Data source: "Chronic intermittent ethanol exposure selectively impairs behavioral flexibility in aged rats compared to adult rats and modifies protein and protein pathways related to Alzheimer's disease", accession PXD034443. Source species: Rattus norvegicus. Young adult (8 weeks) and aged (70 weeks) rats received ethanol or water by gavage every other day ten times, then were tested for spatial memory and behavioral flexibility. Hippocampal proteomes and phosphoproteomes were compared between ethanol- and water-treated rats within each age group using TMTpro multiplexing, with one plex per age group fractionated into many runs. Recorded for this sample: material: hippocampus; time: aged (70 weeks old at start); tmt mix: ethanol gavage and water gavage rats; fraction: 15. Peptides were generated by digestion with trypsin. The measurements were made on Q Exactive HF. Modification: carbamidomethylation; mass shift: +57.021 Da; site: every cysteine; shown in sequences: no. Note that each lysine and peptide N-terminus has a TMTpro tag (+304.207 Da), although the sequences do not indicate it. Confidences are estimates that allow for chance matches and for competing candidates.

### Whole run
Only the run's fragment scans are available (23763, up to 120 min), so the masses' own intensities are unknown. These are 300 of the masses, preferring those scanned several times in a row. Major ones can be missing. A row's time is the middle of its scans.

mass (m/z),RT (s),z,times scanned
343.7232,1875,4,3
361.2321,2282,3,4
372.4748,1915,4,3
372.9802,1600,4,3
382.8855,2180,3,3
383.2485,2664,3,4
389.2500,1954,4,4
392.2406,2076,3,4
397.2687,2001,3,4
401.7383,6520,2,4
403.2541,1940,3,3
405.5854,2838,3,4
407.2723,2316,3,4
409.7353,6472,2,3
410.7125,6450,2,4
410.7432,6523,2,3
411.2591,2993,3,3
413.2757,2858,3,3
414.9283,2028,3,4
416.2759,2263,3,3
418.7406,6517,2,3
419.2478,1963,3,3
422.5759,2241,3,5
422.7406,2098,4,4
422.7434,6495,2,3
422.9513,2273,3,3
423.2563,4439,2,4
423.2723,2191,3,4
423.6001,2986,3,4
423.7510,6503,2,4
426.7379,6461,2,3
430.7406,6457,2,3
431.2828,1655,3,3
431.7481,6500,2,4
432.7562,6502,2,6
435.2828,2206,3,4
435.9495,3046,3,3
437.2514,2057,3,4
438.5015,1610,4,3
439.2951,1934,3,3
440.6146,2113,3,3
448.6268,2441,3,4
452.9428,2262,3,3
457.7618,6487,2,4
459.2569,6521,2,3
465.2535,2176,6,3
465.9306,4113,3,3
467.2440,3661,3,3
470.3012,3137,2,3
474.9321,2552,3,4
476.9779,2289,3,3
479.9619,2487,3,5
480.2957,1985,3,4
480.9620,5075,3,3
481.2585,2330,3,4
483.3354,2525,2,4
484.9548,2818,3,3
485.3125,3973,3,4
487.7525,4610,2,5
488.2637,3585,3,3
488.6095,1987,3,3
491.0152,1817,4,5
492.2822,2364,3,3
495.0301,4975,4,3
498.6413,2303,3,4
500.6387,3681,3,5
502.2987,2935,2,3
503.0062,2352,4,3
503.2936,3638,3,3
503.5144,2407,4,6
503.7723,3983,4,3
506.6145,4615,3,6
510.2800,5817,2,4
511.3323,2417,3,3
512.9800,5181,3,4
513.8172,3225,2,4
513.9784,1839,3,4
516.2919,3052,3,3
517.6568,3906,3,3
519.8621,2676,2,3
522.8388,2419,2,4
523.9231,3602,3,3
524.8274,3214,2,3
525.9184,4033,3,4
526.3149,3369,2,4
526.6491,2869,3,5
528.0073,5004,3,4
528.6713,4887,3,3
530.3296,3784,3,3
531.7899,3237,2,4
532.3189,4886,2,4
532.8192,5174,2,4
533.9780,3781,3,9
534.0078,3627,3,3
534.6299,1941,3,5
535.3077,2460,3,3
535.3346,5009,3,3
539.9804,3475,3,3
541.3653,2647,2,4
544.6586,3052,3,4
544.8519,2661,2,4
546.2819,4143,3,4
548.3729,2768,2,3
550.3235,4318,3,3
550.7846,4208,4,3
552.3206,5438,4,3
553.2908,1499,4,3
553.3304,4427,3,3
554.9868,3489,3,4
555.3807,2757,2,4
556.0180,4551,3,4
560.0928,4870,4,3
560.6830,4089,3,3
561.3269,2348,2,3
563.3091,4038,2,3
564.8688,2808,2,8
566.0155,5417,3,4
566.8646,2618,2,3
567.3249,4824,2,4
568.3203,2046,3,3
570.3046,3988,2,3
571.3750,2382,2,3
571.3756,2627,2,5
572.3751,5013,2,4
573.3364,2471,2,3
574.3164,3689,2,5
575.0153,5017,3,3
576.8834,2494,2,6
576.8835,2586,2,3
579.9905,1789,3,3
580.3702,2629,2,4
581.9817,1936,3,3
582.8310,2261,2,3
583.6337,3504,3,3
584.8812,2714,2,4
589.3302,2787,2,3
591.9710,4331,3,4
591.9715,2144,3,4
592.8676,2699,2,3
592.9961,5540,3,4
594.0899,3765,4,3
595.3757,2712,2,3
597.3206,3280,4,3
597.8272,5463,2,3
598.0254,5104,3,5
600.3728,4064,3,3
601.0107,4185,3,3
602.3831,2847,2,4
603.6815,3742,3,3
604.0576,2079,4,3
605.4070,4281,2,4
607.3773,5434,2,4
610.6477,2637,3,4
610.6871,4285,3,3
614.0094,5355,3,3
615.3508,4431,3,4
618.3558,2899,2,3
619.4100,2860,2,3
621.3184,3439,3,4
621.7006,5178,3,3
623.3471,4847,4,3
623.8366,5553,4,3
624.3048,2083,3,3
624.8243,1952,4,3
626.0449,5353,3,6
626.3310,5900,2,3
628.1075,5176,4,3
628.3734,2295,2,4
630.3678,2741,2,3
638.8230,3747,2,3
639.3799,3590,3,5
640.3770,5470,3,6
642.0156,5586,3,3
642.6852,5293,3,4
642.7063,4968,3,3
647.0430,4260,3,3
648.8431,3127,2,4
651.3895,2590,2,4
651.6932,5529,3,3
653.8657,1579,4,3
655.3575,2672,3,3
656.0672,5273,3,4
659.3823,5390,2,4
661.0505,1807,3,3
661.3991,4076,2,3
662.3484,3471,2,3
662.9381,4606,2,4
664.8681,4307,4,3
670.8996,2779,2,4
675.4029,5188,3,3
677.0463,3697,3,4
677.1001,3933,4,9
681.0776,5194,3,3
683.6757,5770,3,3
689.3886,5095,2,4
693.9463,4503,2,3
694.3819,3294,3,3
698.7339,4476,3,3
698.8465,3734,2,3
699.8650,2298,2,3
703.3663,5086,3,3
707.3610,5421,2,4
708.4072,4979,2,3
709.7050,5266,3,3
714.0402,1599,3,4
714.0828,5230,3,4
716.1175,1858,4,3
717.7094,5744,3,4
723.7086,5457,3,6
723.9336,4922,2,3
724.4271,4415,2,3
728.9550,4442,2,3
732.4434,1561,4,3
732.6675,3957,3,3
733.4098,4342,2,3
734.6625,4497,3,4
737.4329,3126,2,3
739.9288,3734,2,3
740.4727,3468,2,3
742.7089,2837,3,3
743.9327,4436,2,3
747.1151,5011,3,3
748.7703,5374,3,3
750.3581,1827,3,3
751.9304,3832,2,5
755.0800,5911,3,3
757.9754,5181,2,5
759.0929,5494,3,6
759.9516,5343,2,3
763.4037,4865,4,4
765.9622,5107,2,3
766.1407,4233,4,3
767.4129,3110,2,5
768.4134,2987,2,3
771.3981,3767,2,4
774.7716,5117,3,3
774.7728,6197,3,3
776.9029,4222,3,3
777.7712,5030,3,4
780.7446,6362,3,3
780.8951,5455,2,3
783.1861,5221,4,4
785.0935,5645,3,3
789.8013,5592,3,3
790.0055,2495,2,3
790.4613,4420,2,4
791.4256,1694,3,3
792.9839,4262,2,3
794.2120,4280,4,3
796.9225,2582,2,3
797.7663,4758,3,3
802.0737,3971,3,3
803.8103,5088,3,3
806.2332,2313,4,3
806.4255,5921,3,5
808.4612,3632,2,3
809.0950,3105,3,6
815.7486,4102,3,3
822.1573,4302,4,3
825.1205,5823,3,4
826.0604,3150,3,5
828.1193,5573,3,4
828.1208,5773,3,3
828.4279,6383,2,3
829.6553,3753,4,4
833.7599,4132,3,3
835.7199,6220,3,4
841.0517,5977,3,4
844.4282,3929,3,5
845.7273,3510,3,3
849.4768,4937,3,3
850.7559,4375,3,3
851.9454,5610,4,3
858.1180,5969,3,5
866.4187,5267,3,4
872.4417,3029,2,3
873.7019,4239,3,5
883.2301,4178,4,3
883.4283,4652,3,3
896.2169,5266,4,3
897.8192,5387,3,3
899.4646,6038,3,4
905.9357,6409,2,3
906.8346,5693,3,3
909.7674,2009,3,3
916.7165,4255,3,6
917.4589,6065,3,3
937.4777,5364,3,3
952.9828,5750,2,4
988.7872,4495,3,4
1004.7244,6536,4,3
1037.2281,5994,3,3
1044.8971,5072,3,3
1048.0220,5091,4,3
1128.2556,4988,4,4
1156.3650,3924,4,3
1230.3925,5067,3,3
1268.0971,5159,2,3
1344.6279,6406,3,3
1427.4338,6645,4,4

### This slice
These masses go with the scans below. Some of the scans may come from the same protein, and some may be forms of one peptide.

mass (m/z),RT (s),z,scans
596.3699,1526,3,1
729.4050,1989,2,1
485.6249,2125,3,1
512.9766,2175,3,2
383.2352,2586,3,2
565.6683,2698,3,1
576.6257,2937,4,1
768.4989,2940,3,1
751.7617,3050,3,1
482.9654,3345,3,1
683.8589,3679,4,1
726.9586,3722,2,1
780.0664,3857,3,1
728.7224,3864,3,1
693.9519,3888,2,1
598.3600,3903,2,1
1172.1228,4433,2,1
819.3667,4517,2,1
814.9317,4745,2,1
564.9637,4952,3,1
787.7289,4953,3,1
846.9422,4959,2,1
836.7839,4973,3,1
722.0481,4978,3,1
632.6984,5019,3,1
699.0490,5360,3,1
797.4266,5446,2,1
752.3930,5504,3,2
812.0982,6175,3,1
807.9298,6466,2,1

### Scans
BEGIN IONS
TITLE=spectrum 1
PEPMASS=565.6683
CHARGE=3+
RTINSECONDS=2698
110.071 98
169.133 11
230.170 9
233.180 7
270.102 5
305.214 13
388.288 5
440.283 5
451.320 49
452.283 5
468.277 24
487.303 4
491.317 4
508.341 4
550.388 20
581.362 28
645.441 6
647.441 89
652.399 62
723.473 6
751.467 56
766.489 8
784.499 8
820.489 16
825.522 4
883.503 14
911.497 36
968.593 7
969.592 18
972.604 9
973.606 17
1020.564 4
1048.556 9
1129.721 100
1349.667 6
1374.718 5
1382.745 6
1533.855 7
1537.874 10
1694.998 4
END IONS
Explained peaks:
  451.320 y1 +K
  550.388 y2 +V
  647.441 y3 +P
  784.499 y4 +H
  468.277 b1 +Y
  581.362 b2 +I
  652.399 b3 +A
  751.467 b4 +V
  911.497 b5 +C
  1048.556 b6 +H
  766.489 y4-H2O
  440.283 a1
  723.473 a4
  883.503 a5
  1020.564 a6
  1694.998 p
  110.071 immonium H
  305.214 cleaved tag
Suggested sequence: YIAVCHPVK
Reliability: confident
Alternative assignments: n/a
Protein: Mu-type opioid receptor (Oprm1, P33535) (or a close relative)

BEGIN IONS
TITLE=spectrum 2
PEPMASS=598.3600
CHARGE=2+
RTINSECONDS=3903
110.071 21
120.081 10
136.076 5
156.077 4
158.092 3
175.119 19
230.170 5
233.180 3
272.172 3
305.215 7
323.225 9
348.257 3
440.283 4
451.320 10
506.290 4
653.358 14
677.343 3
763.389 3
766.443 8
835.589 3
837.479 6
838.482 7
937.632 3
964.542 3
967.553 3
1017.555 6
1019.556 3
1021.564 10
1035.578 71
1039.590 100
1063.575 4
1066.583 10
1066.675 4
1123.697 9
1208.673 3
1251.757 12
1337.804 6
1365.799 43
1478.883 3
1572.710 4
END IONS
Explained peaks:
  175.119 y1 +R
  506.290 b2 +SN
  653.358 b3 +F
  766.443 b4 +L
  837.479 b5 +A
  158.092 y1-NH3
  120.081 immonium F
  305.215 cleaved tag
Suggested sequence: SNFLALAR
Reliability: likely
Alternative assignments: n/a
Protein: 26S proteasome non-ATPase regulatory subunit 2 (Psmd2, Q4FZT9), if the peptide is right

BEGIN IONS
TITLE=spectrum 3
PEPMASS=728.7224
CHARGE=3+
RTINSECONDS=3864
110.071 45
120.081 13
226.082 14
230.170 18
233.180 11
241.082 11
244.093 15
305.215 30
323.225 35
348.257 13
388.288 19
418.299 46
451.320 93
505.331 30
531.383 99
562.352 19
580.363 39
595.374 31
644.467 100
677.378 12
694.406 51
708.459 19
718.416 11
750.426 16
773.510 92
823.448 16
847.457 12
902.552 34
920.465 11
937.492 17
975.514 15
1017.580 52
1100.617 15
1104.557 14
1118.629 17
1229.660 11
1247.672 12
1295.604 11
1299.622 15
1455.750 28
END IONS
Explained peaks:
  451.320 y1 +K
  580.363 y2 +E
  694.406 y3 +N
  823.448 y4 +E
  937.492 y5 +N
  418.299 b1 +L
  531.383 b2 +I
  644.467 b3 +I
  773.510 b4 +E
  902.552 b5 +E
  1017.580 b6 +D
  1118.629 b7 +T
  1247.672 b8 +E
  562.352 y2-H2O
  677.378 y3-NH3
  920.465 y5-NH3
  1100.617 b7-H2O
  1229.660 b8-H2O
  226.082 int(EN-H2O)
  244.093 int(EN)
  305.215 cleaved tag
Suggested sequence: LIIEEDTENENEK
Reliability: confident
Alternative assignments: n/a
Protein: Bromodomain PHD finger transcription factor (Bptf, A0A8I5ZVH2)

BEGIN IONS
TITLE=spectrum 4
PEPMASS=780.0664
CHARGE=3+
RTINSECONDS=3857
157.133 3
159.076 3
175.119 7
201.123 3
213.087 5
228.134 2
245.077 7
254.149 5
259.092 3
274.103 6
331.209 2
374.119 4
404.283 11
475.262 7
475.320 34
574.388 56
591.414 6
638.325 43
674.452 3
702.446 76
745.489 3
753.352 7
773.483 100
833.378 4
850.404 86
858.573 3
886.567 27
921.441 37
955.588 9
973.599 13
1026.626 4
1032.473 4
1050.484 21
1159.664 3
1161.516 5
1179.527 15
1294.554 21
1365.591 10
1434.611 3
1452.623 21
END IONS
Explained peaks:
  175.119 y1 +R
  331.209 y3 +GV
  475.262 y5 +GS
  638.325 y6 +Y
  753.352 y7 +D
  850.404 y8 +P
  921.441 y9 +A
  1050.484 y10 +E
  1179.527 y11 +E
  1294.554 y12 +D
  1365.591 y13 +A
  1452.623 y14 +S
  404.283 b1 +V
  475.320 b2 +A
  574.388 b3 +V
  702.446 b4 +Q
  773.483 b5 +A
  886.567 b6 +I
  973.599 b7 +S
  1159.664 b9 +AD
  833.378 y8-NH3
  1032.473 y10-H2O
  1161.516 y11-H2O
  1434.611 y14-H2O
  955.588 b7-H2O
  1026.626 b8-H2O
  674.452 a4
  745.489 a5
  858.573 a6
  159.076 int(SA)
  201.123 int(IS)
  213.087 int(PD)
  228.134 int(VQ)
  245.077 int(DE)
  259.092 int(EE)
  274.103 int(SAD)
  374.119 int(DEE)
Suggested sequence: VAVQAISADEEAPDYGSGVR
Reliability: confident
Alternative assignments: n/a
Protein: Kinesin-like protein KIF1A (Kif1a, F1M4A4)

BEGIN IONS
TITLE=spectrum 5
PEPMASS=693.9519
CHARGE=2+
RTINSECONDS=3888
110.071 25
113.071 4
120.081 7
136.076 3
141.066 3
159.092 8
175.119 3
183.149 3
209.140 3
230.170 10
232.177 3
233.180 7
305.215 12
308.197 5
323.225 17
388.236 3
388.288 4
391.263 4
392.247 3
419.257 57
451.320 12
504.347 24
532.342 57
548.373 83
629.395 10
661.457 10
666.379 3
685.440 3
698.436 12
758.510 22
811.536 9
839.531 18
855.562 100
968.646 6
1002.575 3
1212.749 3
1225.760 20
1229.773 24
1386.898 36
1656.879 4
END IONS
Explained peaks:
  451.320 y1 +K
  548.373 y2 +P
  661.457 y3 +L
  758.510 y4 +P
  855.562 y5 +P
  968.646 y6 +L
  419.257 b1 +N
  532.342 b2 +L
  629.395 b3 +P
  839.531 b5 +PL
  391.263 a1
  504.347 a2
  811.536 a5
  685.440 p-NH3^2
  1386.898 p
  308.197 int(LPP)
  305.215 cleaved tag
Suggested sequence: NLPPLPK
Reliability: confident
Alternative assignments: n/a
Protein: Inter-alpha-trypsin inhibitor heavy chain 5 (Itih5, M0RAR2)

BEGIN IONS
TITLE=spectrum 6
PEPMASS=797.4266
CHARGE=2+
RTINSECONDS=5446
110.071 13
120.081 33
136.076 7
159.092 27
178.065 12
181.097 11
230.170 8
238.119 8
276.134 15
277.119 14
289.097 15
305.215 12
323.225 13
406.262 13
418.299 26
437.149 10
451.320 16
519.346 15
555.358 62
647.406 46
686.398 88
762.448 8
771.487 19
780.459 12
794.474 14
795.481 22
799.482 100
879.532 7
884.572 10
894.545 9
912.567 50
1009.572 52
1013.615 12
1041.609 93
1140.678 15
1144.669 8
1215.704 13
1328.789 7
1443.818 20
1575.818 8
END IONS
Explained peaks:
  418.299 b1 +L
  555.358 b2 +H
  686.398 b3 +M
  799.482 b4 +L
  912.567 b5 +L
  1041.609 b6 +E
  1140.678 b7 +V
  276.134 y2-H2O
  277.119 y2-NH3
  437.149 y3-NH3
  771.487 a4
  884.572 a5
  1013.615 a6
  289.097 int(CQ)
  110.071 immonium H
  120.081 immonium F
  305.215 cleaved tag
Suggested sequence: LHMLLEVCQF
Reliability: confident
Alternative assignments: n/a
Protein: Spectrin beta chain (Sptb, A0A8I6AWM3)

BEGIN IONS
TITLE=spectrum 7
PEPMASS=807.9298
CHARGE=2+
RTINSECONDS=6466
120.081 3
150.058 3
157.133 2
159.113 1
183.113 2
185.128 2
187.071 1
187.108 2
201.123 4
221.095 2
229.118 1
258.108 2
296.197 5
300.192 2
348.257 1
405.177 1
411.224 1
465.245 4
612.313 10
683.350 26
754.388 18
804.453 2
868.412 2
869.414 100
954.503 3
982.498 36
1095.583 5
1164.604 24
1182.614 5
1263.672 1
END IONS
Explained peaks:
  150.058 y1 +M
  221.095 y2 +A
  465.245 b1 +C
  612.313 b2 +F
  683.350 b3 +A
  754.388 b4 +A
  869.414 b5 +D
  982.498 b6 +I
  1095.583 b7 +I
  1182.614 b8 +S
  1164.604 b8-H2O
  1263.672 b9-H2O
  954.503 a6
  157.133 int(LA-CO)
  159.113 int(SV-CO)
  183.113 int(IS-H2O)
  185.128 int(LA)
  187.071 int(AD)
  187.108 int(SV)
  201.123 int(IS)
  229.118 int(DI)
  258.108 int(AAD)
  300.192 int(ISV)
  405.177 int(FAAD)
  120.081 immonium F
Suggested sequence: CFAADIISVLAM
Reliability: confident
Alternative assignments: n/a
Protein: 26S proteasome non-ATPase regulatory subunit 2 (Psmd2, Q4FZT9)

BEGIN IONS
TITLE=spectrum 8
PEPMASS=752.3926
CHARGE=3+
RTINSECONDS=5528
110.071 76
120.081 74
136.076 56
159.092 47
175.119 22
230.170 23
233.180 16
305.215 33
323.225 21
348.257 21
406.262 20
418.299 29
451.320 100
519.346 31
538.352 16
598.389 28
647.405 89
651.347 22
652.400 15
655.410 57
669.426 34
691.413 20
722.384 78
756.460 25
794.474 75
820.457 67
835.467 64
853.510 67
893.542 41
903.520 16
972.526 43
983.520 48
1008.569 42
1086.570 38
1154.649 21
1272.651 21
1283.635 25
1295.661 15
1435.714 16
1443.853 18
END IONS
Explained peaks:
  175.119 y1 +R
  651.347 y5
  722.384 y6 +A
  835.467 y7 +L
  972.526 y8 +H
  1086.570 y9 +N
  1272.651 y10 +W
  1435.714 y11 +Y
  418.299 b1 +I
  691.413 b3 +CL
  820.457 b4 +E
  983.520 b5 +Y
  1283.635 b7 +WN
  110.071 immonium H
  136.076 immonium Y
  159.092 immonium W
  305.215 cleaved tag
Suggested sequence: ICLEYWNHLAAELYR
Reliability: confident
Alternative assignments: n/a
Protein: Exportin-1 (Xpo1, Q80U96)

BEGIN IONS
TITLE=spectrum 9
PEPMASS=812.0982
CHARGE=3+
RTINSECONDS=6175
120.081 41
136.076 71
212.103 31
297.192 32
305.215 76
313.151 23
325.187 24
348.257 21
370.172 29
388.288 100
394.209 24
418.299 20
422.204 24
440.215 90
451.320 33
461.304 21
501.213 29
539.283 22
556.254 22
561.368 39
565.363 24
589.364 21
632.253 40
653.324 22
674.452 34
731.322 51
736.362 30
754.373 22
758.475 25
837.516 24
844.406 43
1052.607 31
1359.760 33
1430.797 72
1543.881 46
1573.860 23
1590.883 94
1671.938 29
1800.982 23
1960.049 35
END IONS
Explained peaks: nothing assigned
Suggested sequence: no confident match

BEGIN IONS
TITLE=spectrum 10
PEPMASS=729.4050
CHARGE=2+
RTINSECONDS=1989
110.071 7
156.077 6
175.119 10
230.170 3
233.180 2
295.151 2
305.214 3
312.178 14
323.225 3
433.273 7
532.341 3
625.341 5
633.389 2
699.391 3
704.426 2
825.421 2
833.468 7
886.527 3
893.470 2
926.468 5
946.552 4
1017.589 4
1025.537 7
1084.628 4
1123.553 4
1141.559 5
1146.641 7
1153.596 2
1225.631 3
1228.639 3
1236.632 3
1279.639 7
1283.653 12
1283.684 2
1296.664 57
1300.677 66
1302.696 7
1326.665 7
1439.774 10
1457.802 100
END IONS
Explained peaks:
  175.119 y1 +R
  312.178 y2 +H
  625.341 y5 +LAE
  825.421 y7 +AE
  926.468 y8 +T
  1025.537 y9 +V
  433.273 b1 +Q
  532.341 b2 +V
  633.389 b3 +T
  704.426 b4 +A
  833.468 b5 +E
  946.552 b6 +L
  1017.589 b7 +A
  1146.641 b8 +E
  1283.684 b9 +H
  295.151 y2-NH3
  1457.802 p
  110.071 immonium H
  305.214 cleaved tag
Suggested sequence: QVTAELAEHR
Reliability: confident
Alternative assignments: n/a
Protein: Pleckstrin and Sec7 domain containing 2 (Psd2, A0ABK0L6K1)

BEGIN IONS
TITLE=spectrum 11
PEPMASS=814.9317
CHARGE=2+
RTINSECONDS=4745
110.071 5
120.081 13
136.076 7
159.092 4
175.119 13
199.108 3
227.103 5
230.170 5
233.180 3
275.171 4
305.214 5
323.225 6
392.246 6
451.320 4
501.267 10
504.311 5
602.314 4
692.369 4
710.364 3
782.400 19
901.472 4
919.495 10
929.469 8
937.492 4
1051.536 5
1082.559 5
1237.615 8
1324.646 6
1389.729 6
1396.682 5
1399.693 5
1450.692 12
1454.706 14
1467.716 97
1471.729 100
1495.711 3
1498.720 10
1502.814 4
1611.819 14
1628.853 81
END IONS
Explained peaks:
  175.119 y1 +R
  710.364 y5
  937.492 y7 +NL
  1051.536 y8 +N
  1237.615 y9 +W
  392.246 b1 +S
  692.369 b3 +WN
  919.495 b5 +NL
  1082.559 b6 +Y
  1628.853 p
  136.076 immonium Y
  159.092 immonium W
  305.214 cleaved tag
Suggested sequence: SWNNLYCVLR
Reliability: probable
Alternative assignments: n/a
Protein: Spectrin beta chain (Sptb, A0A8I6AWM3)

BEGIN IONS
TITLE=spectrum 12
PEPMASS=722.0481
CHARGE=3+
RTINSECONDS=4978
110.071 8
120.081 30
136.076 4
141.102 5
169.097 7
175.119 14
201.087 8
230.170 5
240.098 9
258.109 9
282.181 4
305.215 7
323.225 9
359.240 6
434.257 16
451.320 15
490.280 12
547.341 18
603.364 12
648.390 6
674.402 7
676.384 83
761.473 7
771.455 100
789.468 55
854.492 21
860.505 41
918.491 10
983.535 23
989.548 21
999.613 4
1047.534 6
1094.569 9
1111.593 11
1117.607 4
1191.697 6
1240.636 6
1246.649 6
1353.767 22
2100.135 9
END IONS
Explained peaks:
  175.119 y1 +R
  359.240 y3 +AL
  490.280 y4 +M
  603.364 y5 +L
  674.402 y6 +A
  771.455 y7 +P
  918.491 y8 +M(ox)
  1047.534 y9 +E
  434.257 b1 +E
  547.341 b2 +I
  676.384 b3 +E
  789.468 b4 +I
  860.505 b5 +A
  989.548 b6 +E
  1117.607 b7 +Q
  1246.649 b8 +E
  854.492 y8-CH4SO
  983.535 y9-CH4SO
  1111.593 y10-CH4SO
  1240.636 y11-CH4SO
  648.390 a3
  761.473 a4
  141.102 int(PA-CO)
  169.097 int(PA)
  201.087 int(AE)
  240.098 int(EQ-H2O)
  258.109 int(EQ)
  282.181 int(PAL)
  305.215 cleaved tag
Suggested sequence: EIEIAEQEM(ox)PALMALR
Reliability: confident
Alternative assignments: n/a
Protein: Adenosylhomocysteinase-like 2 (Ahcyl2, A0A8I6ABA9)

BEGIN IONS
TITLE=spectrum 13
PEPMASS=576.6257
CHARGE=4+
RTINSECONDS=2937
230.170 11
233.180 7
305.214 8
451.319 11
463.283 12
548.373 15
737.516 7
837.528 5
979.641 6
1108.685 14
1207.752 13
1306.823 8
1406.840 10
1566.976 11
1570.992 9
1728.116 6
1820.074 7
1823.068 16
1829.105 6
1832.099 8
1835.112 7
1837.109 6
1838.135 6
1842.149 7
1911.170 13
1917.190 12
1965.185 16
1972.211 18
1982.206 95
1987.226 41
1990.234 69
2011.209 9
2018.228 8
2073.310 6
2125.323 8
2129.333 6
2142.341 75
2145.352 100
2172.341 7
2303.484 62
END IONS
Explained peaks:
  451.319 y1 +K
  1566.976 y8
  737.516 b1 +K
  979.641 b3 +LE
  1108.685 b4 +E
  1207.752 b5 +V
  1306.823 b6 +V
  2303.484 p
  305.214 cleaved tag
Suggested sequence: KLEEVVNKK
Reliability: probable
Alternative assignments: n/a
Protein: Zinc finger CCCH domain-containing protein 15 (Zc3h15, Q6U6G5)

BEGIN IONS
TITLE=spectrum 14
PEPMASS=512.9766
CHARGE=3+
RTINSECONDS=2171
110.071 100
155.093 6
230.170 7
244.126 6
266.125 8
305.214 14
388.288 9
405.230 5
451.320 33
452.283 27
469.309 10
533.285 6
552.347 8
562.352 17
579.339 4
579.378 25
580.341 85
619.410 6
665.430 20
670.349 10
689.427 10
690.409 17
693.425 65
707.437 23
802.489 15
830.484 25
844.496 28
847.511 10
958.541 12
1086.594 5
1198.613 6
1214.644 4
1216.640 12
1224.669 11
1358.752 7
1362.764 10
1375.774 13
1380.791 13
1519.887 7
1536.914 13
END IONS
Explained peaks:
  451.320 y1 +K
  579.378 y2 +Q
  707.437 y3 +Q
  844.496 y4 +H
  452.283 b1 +F
  580.341 b2 +Q
  693.425 b3 +I
  830.484 b4 +H
  958.541 b5 +Q
  1086.594 b6 +Q
  562.352 y2-NH3
  689.427 y3-H2O
  690.409 y3-NH3
  552.347 a2
  665.430 a3
  802.489 a4
  1536.914 p
  266.125 int(HQ)
  110.071 immonium H
  305.214 cleaved tag
Suggested sequence: FQIHQQK
Reliability: confident
Alternative assignments: n/a
Protein: Guanine nucleotide-exchange factor SEC12 (Preb, Q9WTV0)

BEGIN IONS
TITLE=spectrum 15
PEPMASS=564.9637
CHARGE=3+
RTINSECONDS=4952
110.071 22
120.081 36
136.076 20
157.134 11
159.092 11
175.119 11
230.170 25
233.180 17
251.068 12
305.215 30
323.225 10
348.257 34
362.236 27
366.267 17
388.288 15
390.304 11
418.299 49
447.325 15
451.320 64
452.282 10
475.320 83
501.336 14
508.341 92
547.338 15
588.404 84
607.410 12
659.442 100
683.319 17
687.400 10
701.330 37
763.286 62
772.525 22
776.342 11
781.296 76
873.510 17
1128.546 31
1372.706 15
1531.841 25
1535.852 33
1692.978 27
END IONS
Explained peaks:
  175.119 y1 +R
  776.342 y6
  418.299 b1 +L
  547.338 b2 +E
  1128.546 y9-H2O
  390.304 a1
  159.092 immonium W
  305.215 cleaved tag
Suggested sequence: LEWAIDEDELR
Reliability: probable
Alternative assignments: n/a
Protein: Pleckstrin and Sec7 domain containing 2 (Psd2, A0ABK0L6K1)

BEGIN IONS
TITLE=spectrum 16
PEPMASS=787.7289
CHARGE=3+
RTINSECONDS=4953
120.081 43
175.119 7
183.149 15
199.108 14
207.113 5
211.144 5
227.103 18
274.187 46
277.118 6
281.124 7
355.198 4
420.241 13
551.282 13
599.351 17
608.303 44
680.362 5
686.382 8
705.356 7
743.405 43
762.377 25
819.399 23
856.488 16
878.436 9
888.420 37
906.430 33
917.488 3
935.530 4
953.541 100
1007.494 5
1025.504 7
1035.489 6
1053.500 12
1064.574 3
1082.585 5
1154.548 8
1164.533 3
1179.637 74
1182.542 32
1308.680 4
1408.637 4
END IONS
Explained peaks:
  175.119 y1 +R
  274.187 y2 +V
  599.351 y5 +PLD
  686.382 y6 +S
  743.405 y7 +G
  856.488 y8 +L
  953.541 y9 +P
  1082.585 y10 +E
  1179.637 y11 +P
  1308.680 y12 +E
  420.241 b1 +D
  551.282 b2 +M
  608.303 b3 +G
  705.356 b4 +P
  762.377 b5 +G
  819.399 b6 +G
  906.430 b7 +S
  1053.500 b8 +F
  1182.542 b9 +E
  1408.637 b11 +PE
  935.530 y9-H2O
  1064.574 y10-H2O
  888.420 b7-H2O
  1035.489 b8-H2O
  1164.533 b9-H2O
  878.436 a7
  1025.504 a8
  1154.548 a9
  183.149 int(PL-CO)
  199.108 int(EP-CO)
  211.144 int(PL)
  227.103 int(EP)
  277.118 int(FE)
  355.198 int(PLGS)
  120.081 immonium F
Suggested sequence: DMGPGGSFEPEPLGSPLDVR
Reliability: confident
Alternative assignments: n/a
Protein: Kelch repeat and BTB domain containing 11 (Kbtbd11, D4A5J1)

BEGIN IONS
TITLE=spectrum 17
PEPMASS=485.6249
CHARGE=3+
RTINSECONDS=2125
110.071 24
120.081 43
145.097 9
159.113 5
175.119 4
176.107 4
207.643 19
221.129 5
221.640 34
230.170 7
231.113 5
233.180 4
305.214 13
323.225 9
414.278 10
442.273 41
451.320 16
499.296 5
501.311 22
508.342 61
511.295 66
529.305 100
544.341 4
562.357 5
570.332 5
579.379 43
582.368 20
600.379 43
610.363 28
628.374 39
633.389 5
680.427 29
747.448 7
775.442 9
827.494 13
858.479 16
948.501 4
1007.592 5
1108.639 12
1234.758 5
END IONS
Explained peaks:
  451.320 y1 +K
  508.342 y2 +G
  579.379 y3 +A
  680.427 y4 +T
  827.494 y5 +F
  442.273 b1 +H
  221.640 b1^2
  529.305 b2 +S
  628.374 b3 +V
  775.442 b4 +F
  562.357 y3-NH3
  511.295 b2-H2O
  610.363 b3-H2O
  858.479 b5-H2O
  414.278 a1
  501.311 a2
  600.379 a3
  747.448 a4
  110.071 immonium H
  120.081 immonium F
  305.214 cleaved tag
Suggested sequence: HSVFTAGK
Reliability: confident
Alternative assignments: n/a
Protein: DENN domain containing 4A (Dennd4a, D4A518)

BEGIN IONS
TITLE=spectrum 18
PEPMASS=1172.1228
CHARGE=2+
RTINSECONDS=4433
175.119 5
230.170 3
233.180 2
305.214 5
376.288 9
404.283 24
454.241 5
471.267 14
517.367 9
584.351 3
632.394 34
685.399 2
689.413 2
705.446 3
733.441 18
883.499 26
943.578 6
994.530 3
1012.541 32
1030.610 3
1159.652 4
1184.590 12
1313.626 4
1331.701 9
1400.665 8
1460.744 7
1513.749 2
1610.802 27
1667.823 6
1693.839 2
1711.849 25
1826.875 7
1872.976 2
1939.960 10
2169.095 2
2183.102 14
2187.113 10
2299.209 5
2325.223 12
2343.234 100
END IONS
Explained peaks:
  175.119 y1 +R
  471.267 y4 +PAQ
  584.351 y5 +L
  685.399 y6 +T
  883.499 y8 +PT
  1012.541 y9 +E
  1184.590 y11 +GD
  1313.626 y12 +E
  1400.665 y13 +S
  1513.749 y14 +L
  1610.802 y15 +P
  1711.849 y16 +T
  1826.875 y17 +D
  1939.960 y18 +L
  404.283 b1 +V
  517.367 b2 +L
  632.394 b3 +D
  733.441 b4 +T
  943.578 b6 +PL
  1030.610 b7 +S
  1159.652 b8 +E
  1331.701 b10 +GD
  1460.744 b11 +E
  1872.976 b15
  454.241 y4-NH3
  994.530 y9-H2O
  1693.839 y16-H2O
  376.288 a1
  705.446 a4
  2343.234 p
  305.214 cleaved tag
Suggested sequence: VLDTPLSEGDEPTTLPAQR
Reliability: confident
Alternative assignments: n/a
Protein: Spectrin beta chain (Sptb, A0A8I6AWM3)

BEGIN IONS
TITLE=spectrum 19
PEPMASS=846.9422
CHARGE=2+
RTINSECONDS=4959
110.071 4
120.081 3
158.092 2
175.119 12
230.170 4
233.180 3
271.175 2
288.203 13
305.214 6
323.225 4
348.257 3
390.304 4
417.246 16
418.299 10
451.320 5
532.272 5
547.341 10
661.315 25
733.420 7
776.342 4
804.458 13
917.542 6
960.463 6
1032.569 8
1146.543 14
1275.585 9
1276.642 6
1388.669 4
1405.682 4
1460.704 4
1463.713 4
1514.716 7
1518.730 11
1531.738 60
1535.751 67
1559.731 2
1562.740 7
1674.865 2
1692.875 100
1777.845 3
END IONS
Same neutral mass as scan 15, in a different charge state and at about the same time. The peaks in common include that scan's b1, b2, y1 and y6.
Explained peaks:
  175.119 y1 +R
  288.203 y2 +L
  417.246 y3 +E
  532.272 y4 +D
  661.315 y5 +E
  776.342 y6 +D
  960.463 y8 +AI
  1146.543 y9 +W
  1275.585 y10 +E
  418.299 b1 +L
  547.341 b2 +E
  733.420 b3 +W
  804.458 b4 +A
  917.542 b5 +I
  1032.569 b6 +D
  1276.642 b8 +ED
  1405.682 b9 +E
  158.092 y1-NH3
  271.175 y2-NH3
  390.304 a1
  1692.875 p
  305.214 cleaved tag
Suggested sequence: LEWAIDEDELR
Reliability: confident
Alternative assignments: n/a
Protein: Pleckstrin and Sec7 domain containing 2 (Psd2, A0ABK0L6K1)

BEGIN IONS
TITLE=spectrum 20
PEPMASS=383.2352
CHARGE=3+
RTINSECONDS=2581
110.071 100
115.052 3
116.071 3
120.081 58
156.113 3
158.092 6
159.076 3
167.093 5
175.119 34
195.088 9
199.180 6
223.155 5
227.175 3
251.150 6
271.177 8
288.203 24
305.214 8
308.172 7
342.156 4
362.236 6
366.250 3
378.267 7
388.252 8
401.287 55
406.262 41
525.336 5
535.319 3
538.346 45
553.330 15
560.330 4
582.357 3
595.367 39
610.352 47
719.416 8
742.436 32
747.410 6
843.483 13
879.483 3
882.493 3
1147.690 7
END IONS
Explained peaks:
  175.119 y1 +R
  288.203 y2 +L
  401.287 y3 +L
  538.346 y4 +H
  595.367 y5 +G
  742.436 y6 +F
  406.262 b1 +T
  553.330 b2 +F
  610.352 b3 +G
  747.410 b4 +H
  158.092 y1-NH3
  271.177 y2-NH3
  535.319 b2-H2O
  378.267 a1
  525.336 a2
  582.357 a3
  719.416 a4
  1147.690 p
  167.093 int(GH-CO)
  195.088 int(GH)
  199.180 int(LL-CO)
  223.155 int(HL-CO)
  227.175 int(LL)
  251.150 int(HL)
  308.172 int(GHL)
  342.156 int(FGH)
  110.071 immonium H
  120.081 immonium F
  305.214 cleaved tag
Suggested sequence: TFGHLLR
Reliability: confident
Alternative assignments: n/a
Protein: 26S proteasome non-ATPase regulatory subunit 2 (Psmd2, Q4FZT9)

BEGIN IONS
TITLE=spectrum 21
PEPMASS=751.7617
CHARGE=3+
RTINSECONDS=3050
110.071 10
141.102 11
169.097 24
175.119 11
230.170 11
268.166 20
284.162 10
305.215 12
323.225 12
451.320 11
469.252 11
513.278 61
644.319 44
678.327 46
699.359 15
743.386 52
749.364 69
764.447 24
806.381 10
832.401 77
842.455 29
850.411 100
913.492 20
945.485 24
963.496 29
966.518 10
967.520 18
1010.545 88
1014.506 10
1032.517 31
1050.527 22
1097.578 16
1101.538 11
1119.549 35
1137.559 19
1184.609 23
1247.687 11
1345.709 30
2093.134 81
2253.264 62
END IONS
Explained peaks:
  451.320 y1 +K
  764.447 y4 +PSE
  2253.264 p
  305.215 cleaved tag
Suggested sequence: MNSSFSVKPSEK
Reliability: possible
Alternative assignments: n/a
Protein: DENN domain containing 4A (Dennd4a, D4A518), if the peptide is right

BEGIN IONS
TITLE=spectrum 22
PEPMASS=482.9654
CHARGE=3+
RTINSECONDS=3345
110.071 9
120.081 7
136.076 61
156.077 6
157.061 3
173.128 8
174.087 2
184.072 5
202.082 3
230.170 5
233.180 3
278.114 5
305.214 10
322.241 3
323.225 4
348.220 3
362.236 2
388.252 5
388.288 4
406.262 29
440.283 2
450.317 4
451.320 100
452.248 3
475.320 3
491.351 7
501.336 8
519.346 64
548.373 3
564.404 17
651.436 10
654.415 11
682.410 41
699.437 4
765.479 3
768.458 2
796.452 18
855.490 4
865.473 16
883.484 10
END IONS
Explained peaks:
  451.320 y1 +K
  564.404 y2 +I
  651.436 y3 +S
  765.479 y4 +N
  406.262 b1 +T
  519.346 b2 +L
  682.410 b3 +Y
  796.452 b4 +N
  883.484 b5 +S
  501.336 b2-H2O
  865.473 b5-H2O
  491.351 a2
  654.415 a3
  768.458 a4
  855.490 a5
  174.087 int(NS-CO)
  184.072 int(NS-H2O)
  202.082 int(NS)
  278.114 int(YN)
  136.076 immonium Y
  305.214 cleaved tag
Suggested sequence: TLYNSIK
Reliability: confident
Alternative assignments: n/a
Protein: Pleckstrin and Sec7 domain containing 2 (Psd2, A0ABK0L6K1)

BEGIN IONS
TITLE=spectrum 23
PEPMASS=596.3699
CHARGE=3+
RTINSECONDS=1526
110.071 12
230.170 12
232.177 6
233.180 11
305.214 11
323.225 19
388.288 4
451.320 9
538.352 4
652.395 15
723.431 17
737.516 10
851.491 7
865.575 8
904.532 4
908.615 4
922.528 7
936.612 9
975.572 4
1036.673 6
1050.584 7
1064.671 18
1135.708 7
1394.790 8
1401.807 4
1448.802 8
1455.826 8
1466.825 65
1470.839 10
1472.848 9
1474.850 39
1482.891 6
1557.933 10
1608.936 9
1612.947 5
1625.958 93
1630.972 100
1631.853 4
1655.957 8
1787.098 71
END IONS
Explained peaks:
  451.320 y1 +K
  538.352 y2 +S
  652.395 y4 +GG
  723.431 y5 +A
  851.491 y6 +Q
  922.528 y7 +A
  1050.584 y8 +Q
  737.516 b1 +K
  865.575 b2 +Q
  936.612 b3 +A
  1064.671 b4 +Q
  1135.708 b5 +A
  908.615 a3
  1036.673 a4
  1787.098 p
  305.214 cleaved tag
Suggested sequence: KQAQAGGSK
Reliability: confident
Alternative assignments: n/a
Protein: Zinc finger CCCH domain-containing protein 15 (Zc3h15, Q6U6G5)

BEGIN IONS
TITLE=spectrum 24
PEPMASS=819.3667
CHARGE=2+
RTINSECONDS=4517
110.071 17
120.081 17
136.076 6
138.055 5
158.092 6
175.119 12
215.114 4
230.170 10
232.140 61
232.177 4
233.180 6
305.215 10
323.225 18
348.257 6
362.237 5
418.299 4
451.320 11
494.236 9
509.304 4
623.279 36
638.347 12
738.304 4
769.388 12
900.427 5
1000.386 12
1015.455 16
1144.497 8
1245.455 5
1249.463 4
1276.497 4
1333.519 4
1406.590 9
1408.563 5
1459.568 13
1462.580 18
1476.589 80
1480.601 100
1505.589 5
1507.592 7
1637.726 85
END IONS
Explained peaks:
  175.119 y1 +R
  232.140 y2 +G
  494.236 y4 +FD
  623.279 y5 +E
  738.304 y6 +D
  1000.386 y8 +MM
  1276.497 y10 +FE
  362.237 b1 +G
  509.304 b2 +F
  638.347 b3 +E
  769.388 b4 +M
  900.427 b5 +M
  1015.455 b6 +D
  1144.497 b7 +E
  1406.590 b9 +FD
  158.092 y1-NH3
  215.114 y2-NH3
  1637.726 p
  120.081 immonium F
  305.215 cleaved tag
Suggested sequence: GFEMMDEFDGR
Reliability: confident
Alternative assignments: n/a
Protein: Tight junction protein 2 (Tjp2, A0ABK0LFN1)

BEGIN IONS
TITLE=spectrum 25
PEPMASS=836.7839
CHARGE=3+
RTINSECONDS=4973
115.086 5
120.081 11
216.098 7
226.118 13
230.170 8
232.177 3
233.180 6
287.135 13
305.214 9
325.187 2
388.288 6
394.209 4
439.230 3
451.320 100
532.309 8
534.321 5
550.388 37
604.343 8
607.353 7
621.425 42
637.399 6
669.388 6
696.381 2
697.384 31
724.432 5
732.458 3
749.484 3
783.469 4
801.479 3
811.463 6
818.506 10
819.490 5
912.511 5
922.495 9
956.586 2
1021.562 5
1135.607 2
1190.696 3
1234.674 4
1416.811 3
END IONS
Explained peaks:
  451.320 y1 +K
  637.399 y2 +W
  724.432 y3 +S
  811.463 y4 +S
  912.511 y5 +T
  534.321 b3 +TAG
  697.384 b4 +Y
  922.495 b6 +PQ
  1021.562 b7 +V
  1135.607 b8 +N
  1234.674 b9 +V
  669.388 a4
  216.098 int(TN)
  226.118 int(PQ)
  325.187 int(PQV)
  439.230 int(PQVN)
  120.081 immonium F
  305.214 cleaved tag
Suggested sequence: TAGYPQVNVTNFTSSWK
Reliability: confident
Alternative assignments: n/a
Protein: Spectrin beta chain (Sptb, A0A8I6AWM3)

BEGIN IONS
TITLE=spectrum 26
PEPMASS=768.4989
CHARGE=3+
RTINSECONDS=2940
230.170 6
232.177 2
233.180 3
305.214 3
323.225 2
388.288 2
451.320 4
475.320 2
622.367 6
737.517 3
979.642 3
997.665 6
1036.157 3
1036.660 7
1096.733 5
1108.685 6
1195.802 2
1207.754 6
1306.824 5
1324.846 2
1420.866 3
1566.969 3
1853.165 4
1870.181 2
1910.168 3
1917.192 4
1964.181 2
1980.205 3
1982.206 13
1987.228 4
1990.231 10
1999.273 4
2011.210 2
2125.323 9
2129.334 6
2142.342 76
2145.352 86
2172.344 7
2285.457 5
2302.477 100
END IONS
Same neutral mass as scan 13, in a different charge state and at about the same time. The peaks in common include that scan's b1, b3, b4, b5, b6, y1 and y8.
Explained peaks:
  451.320 y1 +K
  997.665 y3 +NK
  1096.733 y4 +V
  1195.802 y5 +V
  1324.846 y6 +E
  1566.969 y8 +LE
  737.517 b1 +K
  979.642 b3 +LE
  1108.685 b4 +E
  1207.754 b5 +V
  1306.824 b6 +V
  1420.866 b7 +N
  1853.165 b8 +K
  305.214 cleaved tag
Suggested sequence: KLEEVVNKK
Reliability: probable
Alternative assignments: n/a
Protein: Zinc finger CCCH domain-containing protein 15 (Zc3h15, Q6U6G5)

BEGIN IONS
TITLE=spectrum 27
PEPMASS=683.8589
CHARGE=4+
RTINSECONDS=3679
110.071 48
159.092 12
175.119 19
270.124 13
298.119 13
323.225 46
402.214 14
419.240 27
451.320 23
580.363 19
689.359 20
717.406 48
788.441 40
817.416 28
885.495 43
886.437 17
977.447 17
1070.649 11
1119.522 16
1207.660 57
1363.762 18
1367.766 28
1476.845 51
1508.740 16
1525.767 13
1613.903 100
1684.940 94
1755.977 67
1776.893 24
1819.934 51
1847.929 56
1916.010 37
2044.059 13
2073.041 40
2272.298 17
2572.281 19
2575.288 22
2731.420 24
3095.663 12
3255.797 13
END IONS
Explained peaks:
  175.119 y1 +R
  419.240 y3 +PF
  717.406 y6 +GLQ
  788.441 y7 +A
  885.495 y8 +P
  1207.660 y12
  1363.762 y13 +R
  1476.845 y14 +L
  1613.903 y15 +H
  1684.940 y16 +A
  1755.977 y17 +A
  1916.010 y18 +C
  2044.059 y19 +Q
  689.359 b3 +Q(-nh3)WS
  817.416 b4 +Q
  977.447 b5 +C
  1119.522 b7 +AA
  1525.767 b10 +HLR
  1776.893 b13 +PPG
  1847.929 b14 +A
  2073.041 b17 +PAG
  402.214 y3-NH3
  1508.740 b10-NH3
  1819.934 a14
  110.071 immonium H
  159.092 immonium W
Suggested sequence: Q(-nh3)WSQCAAHLRPPGAPAGLQPFR
Reliability: possible
Alternative assignments: QWSQ(-nh3)CAAHLRPPGAPAGLQPFR, unlikely
Protein: Kelch repeat and BTB domain containing 11 (Kbtbd11, D4A5J1), if the peptide is right

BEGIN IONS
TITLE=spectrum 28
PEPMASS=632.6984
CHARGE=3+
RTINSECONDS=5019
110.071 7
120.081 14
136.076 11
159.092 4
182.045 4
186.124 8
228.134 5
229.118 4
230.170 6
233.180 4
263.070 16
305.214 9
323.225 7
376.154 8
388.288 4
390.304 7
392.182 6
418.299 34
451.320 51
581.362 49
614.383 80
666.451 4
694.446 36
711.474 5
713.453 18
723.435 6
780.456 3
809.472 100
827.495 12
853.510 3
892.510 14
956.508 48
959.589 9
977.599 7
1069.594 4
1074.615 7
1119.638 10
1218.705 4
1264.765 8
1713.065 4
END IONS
Explained peaks:
  451.320 y1 +K
  614.383 y2 +Y
  713.453 y3 +V
  827.495 y4 +N
  418.299 b1 +I
  581.362 b2 +Y
  694.446 b3 +L
  809.472 b4 +D
  956.508 b5 +M(ox)
  1069.594 b6 +L
  892.510 b5-CH4SO
  1119.638 b7-CH4SO
  1218.705 b8-CH4SO
  390.304 a1
  666.451 a3
  228.134 int(LN)
  229.118 int(LD)
  263.070 int(DM(ox))
  376.154 int(LDM(ox))
  392.182 int(YLD)
  136.076 immonium Y
  305.214 cleaved tag
Suggested sequence: IYLDM(ox)LNVYK
Reliability: confident
Alternative assignments: n/a
Protein: Exportin-1 (Xpo1, Q80U96)

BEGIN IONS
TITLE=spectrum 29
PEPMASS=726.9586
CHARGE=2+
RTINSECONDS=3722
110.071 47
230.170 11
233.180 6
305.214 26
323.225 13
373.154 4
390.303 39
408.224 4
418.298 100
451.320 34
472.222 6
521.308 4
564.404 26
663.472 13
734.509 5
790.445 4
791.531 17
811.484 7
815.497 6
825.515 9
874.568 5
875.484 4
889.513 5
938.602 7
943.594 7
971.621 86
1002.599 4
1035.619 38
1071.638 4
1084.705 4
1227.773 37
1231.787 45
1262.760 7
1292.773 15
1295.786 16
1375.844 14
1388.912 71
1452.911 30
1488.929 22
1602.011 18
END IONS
Explained peaks:
  451.320 y1 +K
  564.404 y2 +I
  663.472 y3 +V
  734.509 y4 +A
  791.531 y5 +G
  1035.619 y7 +PM(ox)
  418.298 b1 +L
  790.445 b5
  889.513 b6 +V
  1002.599 b7 +I
  874.568 y6-CH4SO
  971.621 y7-CH4SO
  825.515 b6-CH4SO
  938.602 b7-CH4SO
  390.303 a1
  1452.911 p
  373.154 int(PM(ox)GA)
  472.222 int(PM(ox)GAV)
  305.214 cleaved tag
Suggested sequence: LPM(ox)GAVIK
Reliability: confident
Alternative assignments: n/a
Protein: Amine oxidase [flavin-containing] A (Maoa, P21396)

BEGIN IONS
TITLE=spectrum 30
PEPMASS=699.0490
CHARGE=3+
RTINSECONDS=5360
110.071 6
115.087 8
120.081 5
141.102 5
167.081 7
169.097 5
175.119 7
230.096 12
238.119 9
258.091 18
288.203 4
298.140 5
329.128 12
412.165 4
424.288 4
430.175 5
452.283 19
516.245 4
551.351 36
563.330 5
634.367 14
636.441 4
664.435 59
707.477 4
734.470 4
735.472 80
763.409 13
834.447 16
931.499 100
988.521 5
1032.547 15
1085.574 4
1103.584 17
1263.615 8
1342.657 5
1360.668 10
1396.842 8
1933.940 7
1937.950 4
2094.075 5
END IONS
Explained peaks:
  175.119 y1 +R
  563.330 y4 +FIQ
  634.367 y5 +A
  763.409 y6 +E
  834.447 y7 +A
  931.499 y8 +P
  1032.547 y9 +T
  1103.584 y10 +A
  1263.615 y11 +C
  1360.668 y12 +P
  452.283 b1 +F
  551.351 b2 +V
  664.435 b3 +L
  735.472 b4 +A
  1085.574 y10-H2O
  1342.657 y12-H2O
  424.288 a1
  636.441 a3
  707.477 a4
  141.102 int(AP-CO)
  169.097 int(AP)
  230.096 int(PC-CO)
  258.091 int(PC)
  298.140 int(PAE)
  329.128 int(APC)
  430.175 int(PCAT)
  516.245 int(PAEAF)
  120.081 immonium F
Suggested sequence: FVLAPCATPAEAFIQR
Reliability: confident
Alternative assignments: n/a
Protein: Protein arginine methyltransferase NDUFAF7, mitochondrial (Ndufaf7, Q5XI79)

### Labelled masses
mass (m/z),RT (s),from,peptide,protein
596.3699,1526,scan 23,KQAQAGGSK,Zc3h15
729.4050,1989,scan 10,QVTAELAEHR,Psd2
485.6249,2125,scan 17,HSVFTAGK,Dennd4a
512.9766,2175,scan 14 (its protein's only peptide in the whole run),FQIHQQK,Preb (rests on one peptide)
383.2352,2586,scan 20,TFGHLLR,Psmd2
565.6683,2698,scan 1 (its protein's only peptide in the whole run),YIAVCHPVK,Oprm1 (or a close relative) (rests on one peptide)
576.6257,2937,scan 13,KLEEVVNKK,Zc3h15
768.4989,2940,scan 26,KLEEVVNKK,Zc3h15
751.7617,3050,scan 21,MNSSFSVKPSEK (uncertain),"Dennd4a, if the peptide is right"
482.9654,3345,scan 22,TLYNSIK,Psd2
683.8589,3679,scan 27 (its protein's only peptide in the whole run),Q(-nh3)WSQCAAHLRPPGAPAGLQPFR (uncertain),"Kbtbd11, if the peptide is right (rests on one peptide)"
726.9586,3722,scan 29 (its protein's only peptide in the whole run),LPM(ox)GAVIK,Maoa (rests on one peptide)
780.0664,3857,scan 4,VAVQAISADEEAPDYGSGVR,Kif1a
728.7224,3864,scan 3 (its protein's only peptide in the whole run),LIIEEDTENENEK,Bptf (rests on one peptide)
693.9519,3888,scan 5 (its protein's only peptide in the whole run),NLPPLPK,Itih5 (rests on one peptide)
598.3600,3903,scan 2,SNFLALAR (uncertain),"Psmd2, if the peptide is right"
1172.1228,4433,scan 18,VLDTPLSEGDEPTTLPAQR,Sptb
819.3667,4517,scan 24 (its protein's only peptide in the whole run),GFEMMDEFDGR,Tjp2 (rests on one peptide)
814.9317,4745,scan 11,SWNNLYCVLR,Sptb
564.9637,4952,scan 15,LEWAIDEDELR,Psd2
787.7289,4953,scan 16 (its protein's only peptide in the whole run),DMGPGGSFEPEPLGSPLDVR,Kbtbd11 (rests on one peptide)
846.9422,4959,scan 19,LEWAIDEDELR,Psd2
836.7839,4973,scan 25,TAGYPQVNVTNFTSSWK,Sptb
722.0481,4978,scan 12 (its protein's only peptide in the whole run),EIEIAEQEM(ox)PALMALR,Ahcyl2 (rests on one peptide)
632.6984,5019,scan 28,IYLDM(ox)LNVYK,Xpo1
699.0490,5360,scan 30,FVLAPCATPAEAFIQR,Ndufaf7
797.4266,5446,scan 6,LHMLLEVCQF,Sptb
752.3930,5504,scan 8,ICLEYWNHLAAELYR,Xpo1
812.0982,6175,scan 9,no label,-
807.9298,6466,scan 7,CFAADIISVLAM,Psmd2

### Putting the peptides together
- Scans 6, 11, 18 and 25: 4 peptides of Spectrin beta chain (Sptb, A0A8I6AWM3). These scans cover residues 187-203, 2005-2014, 2156-2174 and 2203-2212 of its 2329 residues.
- Scans 7 and 20: 2 peptides of 26S proteasome non-ATPase regulatory subunit 2 (Psmd2, Q4FZT9). These scans cover residues 120-131 and 674-680 of its 908 residues. Scan 2 may belong here too.
- Scans 8 and 28: 2 peptides of Exportin-1 (Xpo1, Q80U96). These scans cover residues 368-382 and 713-722 of its 1071 residues.
- Scans 10, 15, 19 and 22: 3 peptides of Pleckstrin and Sec7 domain containing 2 (Psd2, A0ABK0L6K1). These scans cover residues 514-520, 524-534 and 729-738 of its 833 residues.
- Scans 13, 23 and 26: 2 peptides of Zinc finger CCCH domain-containing protein 15 (Zc3h15, Q6U6G5). These scans cover residues 5-13 and 157-165 of its 426 residues.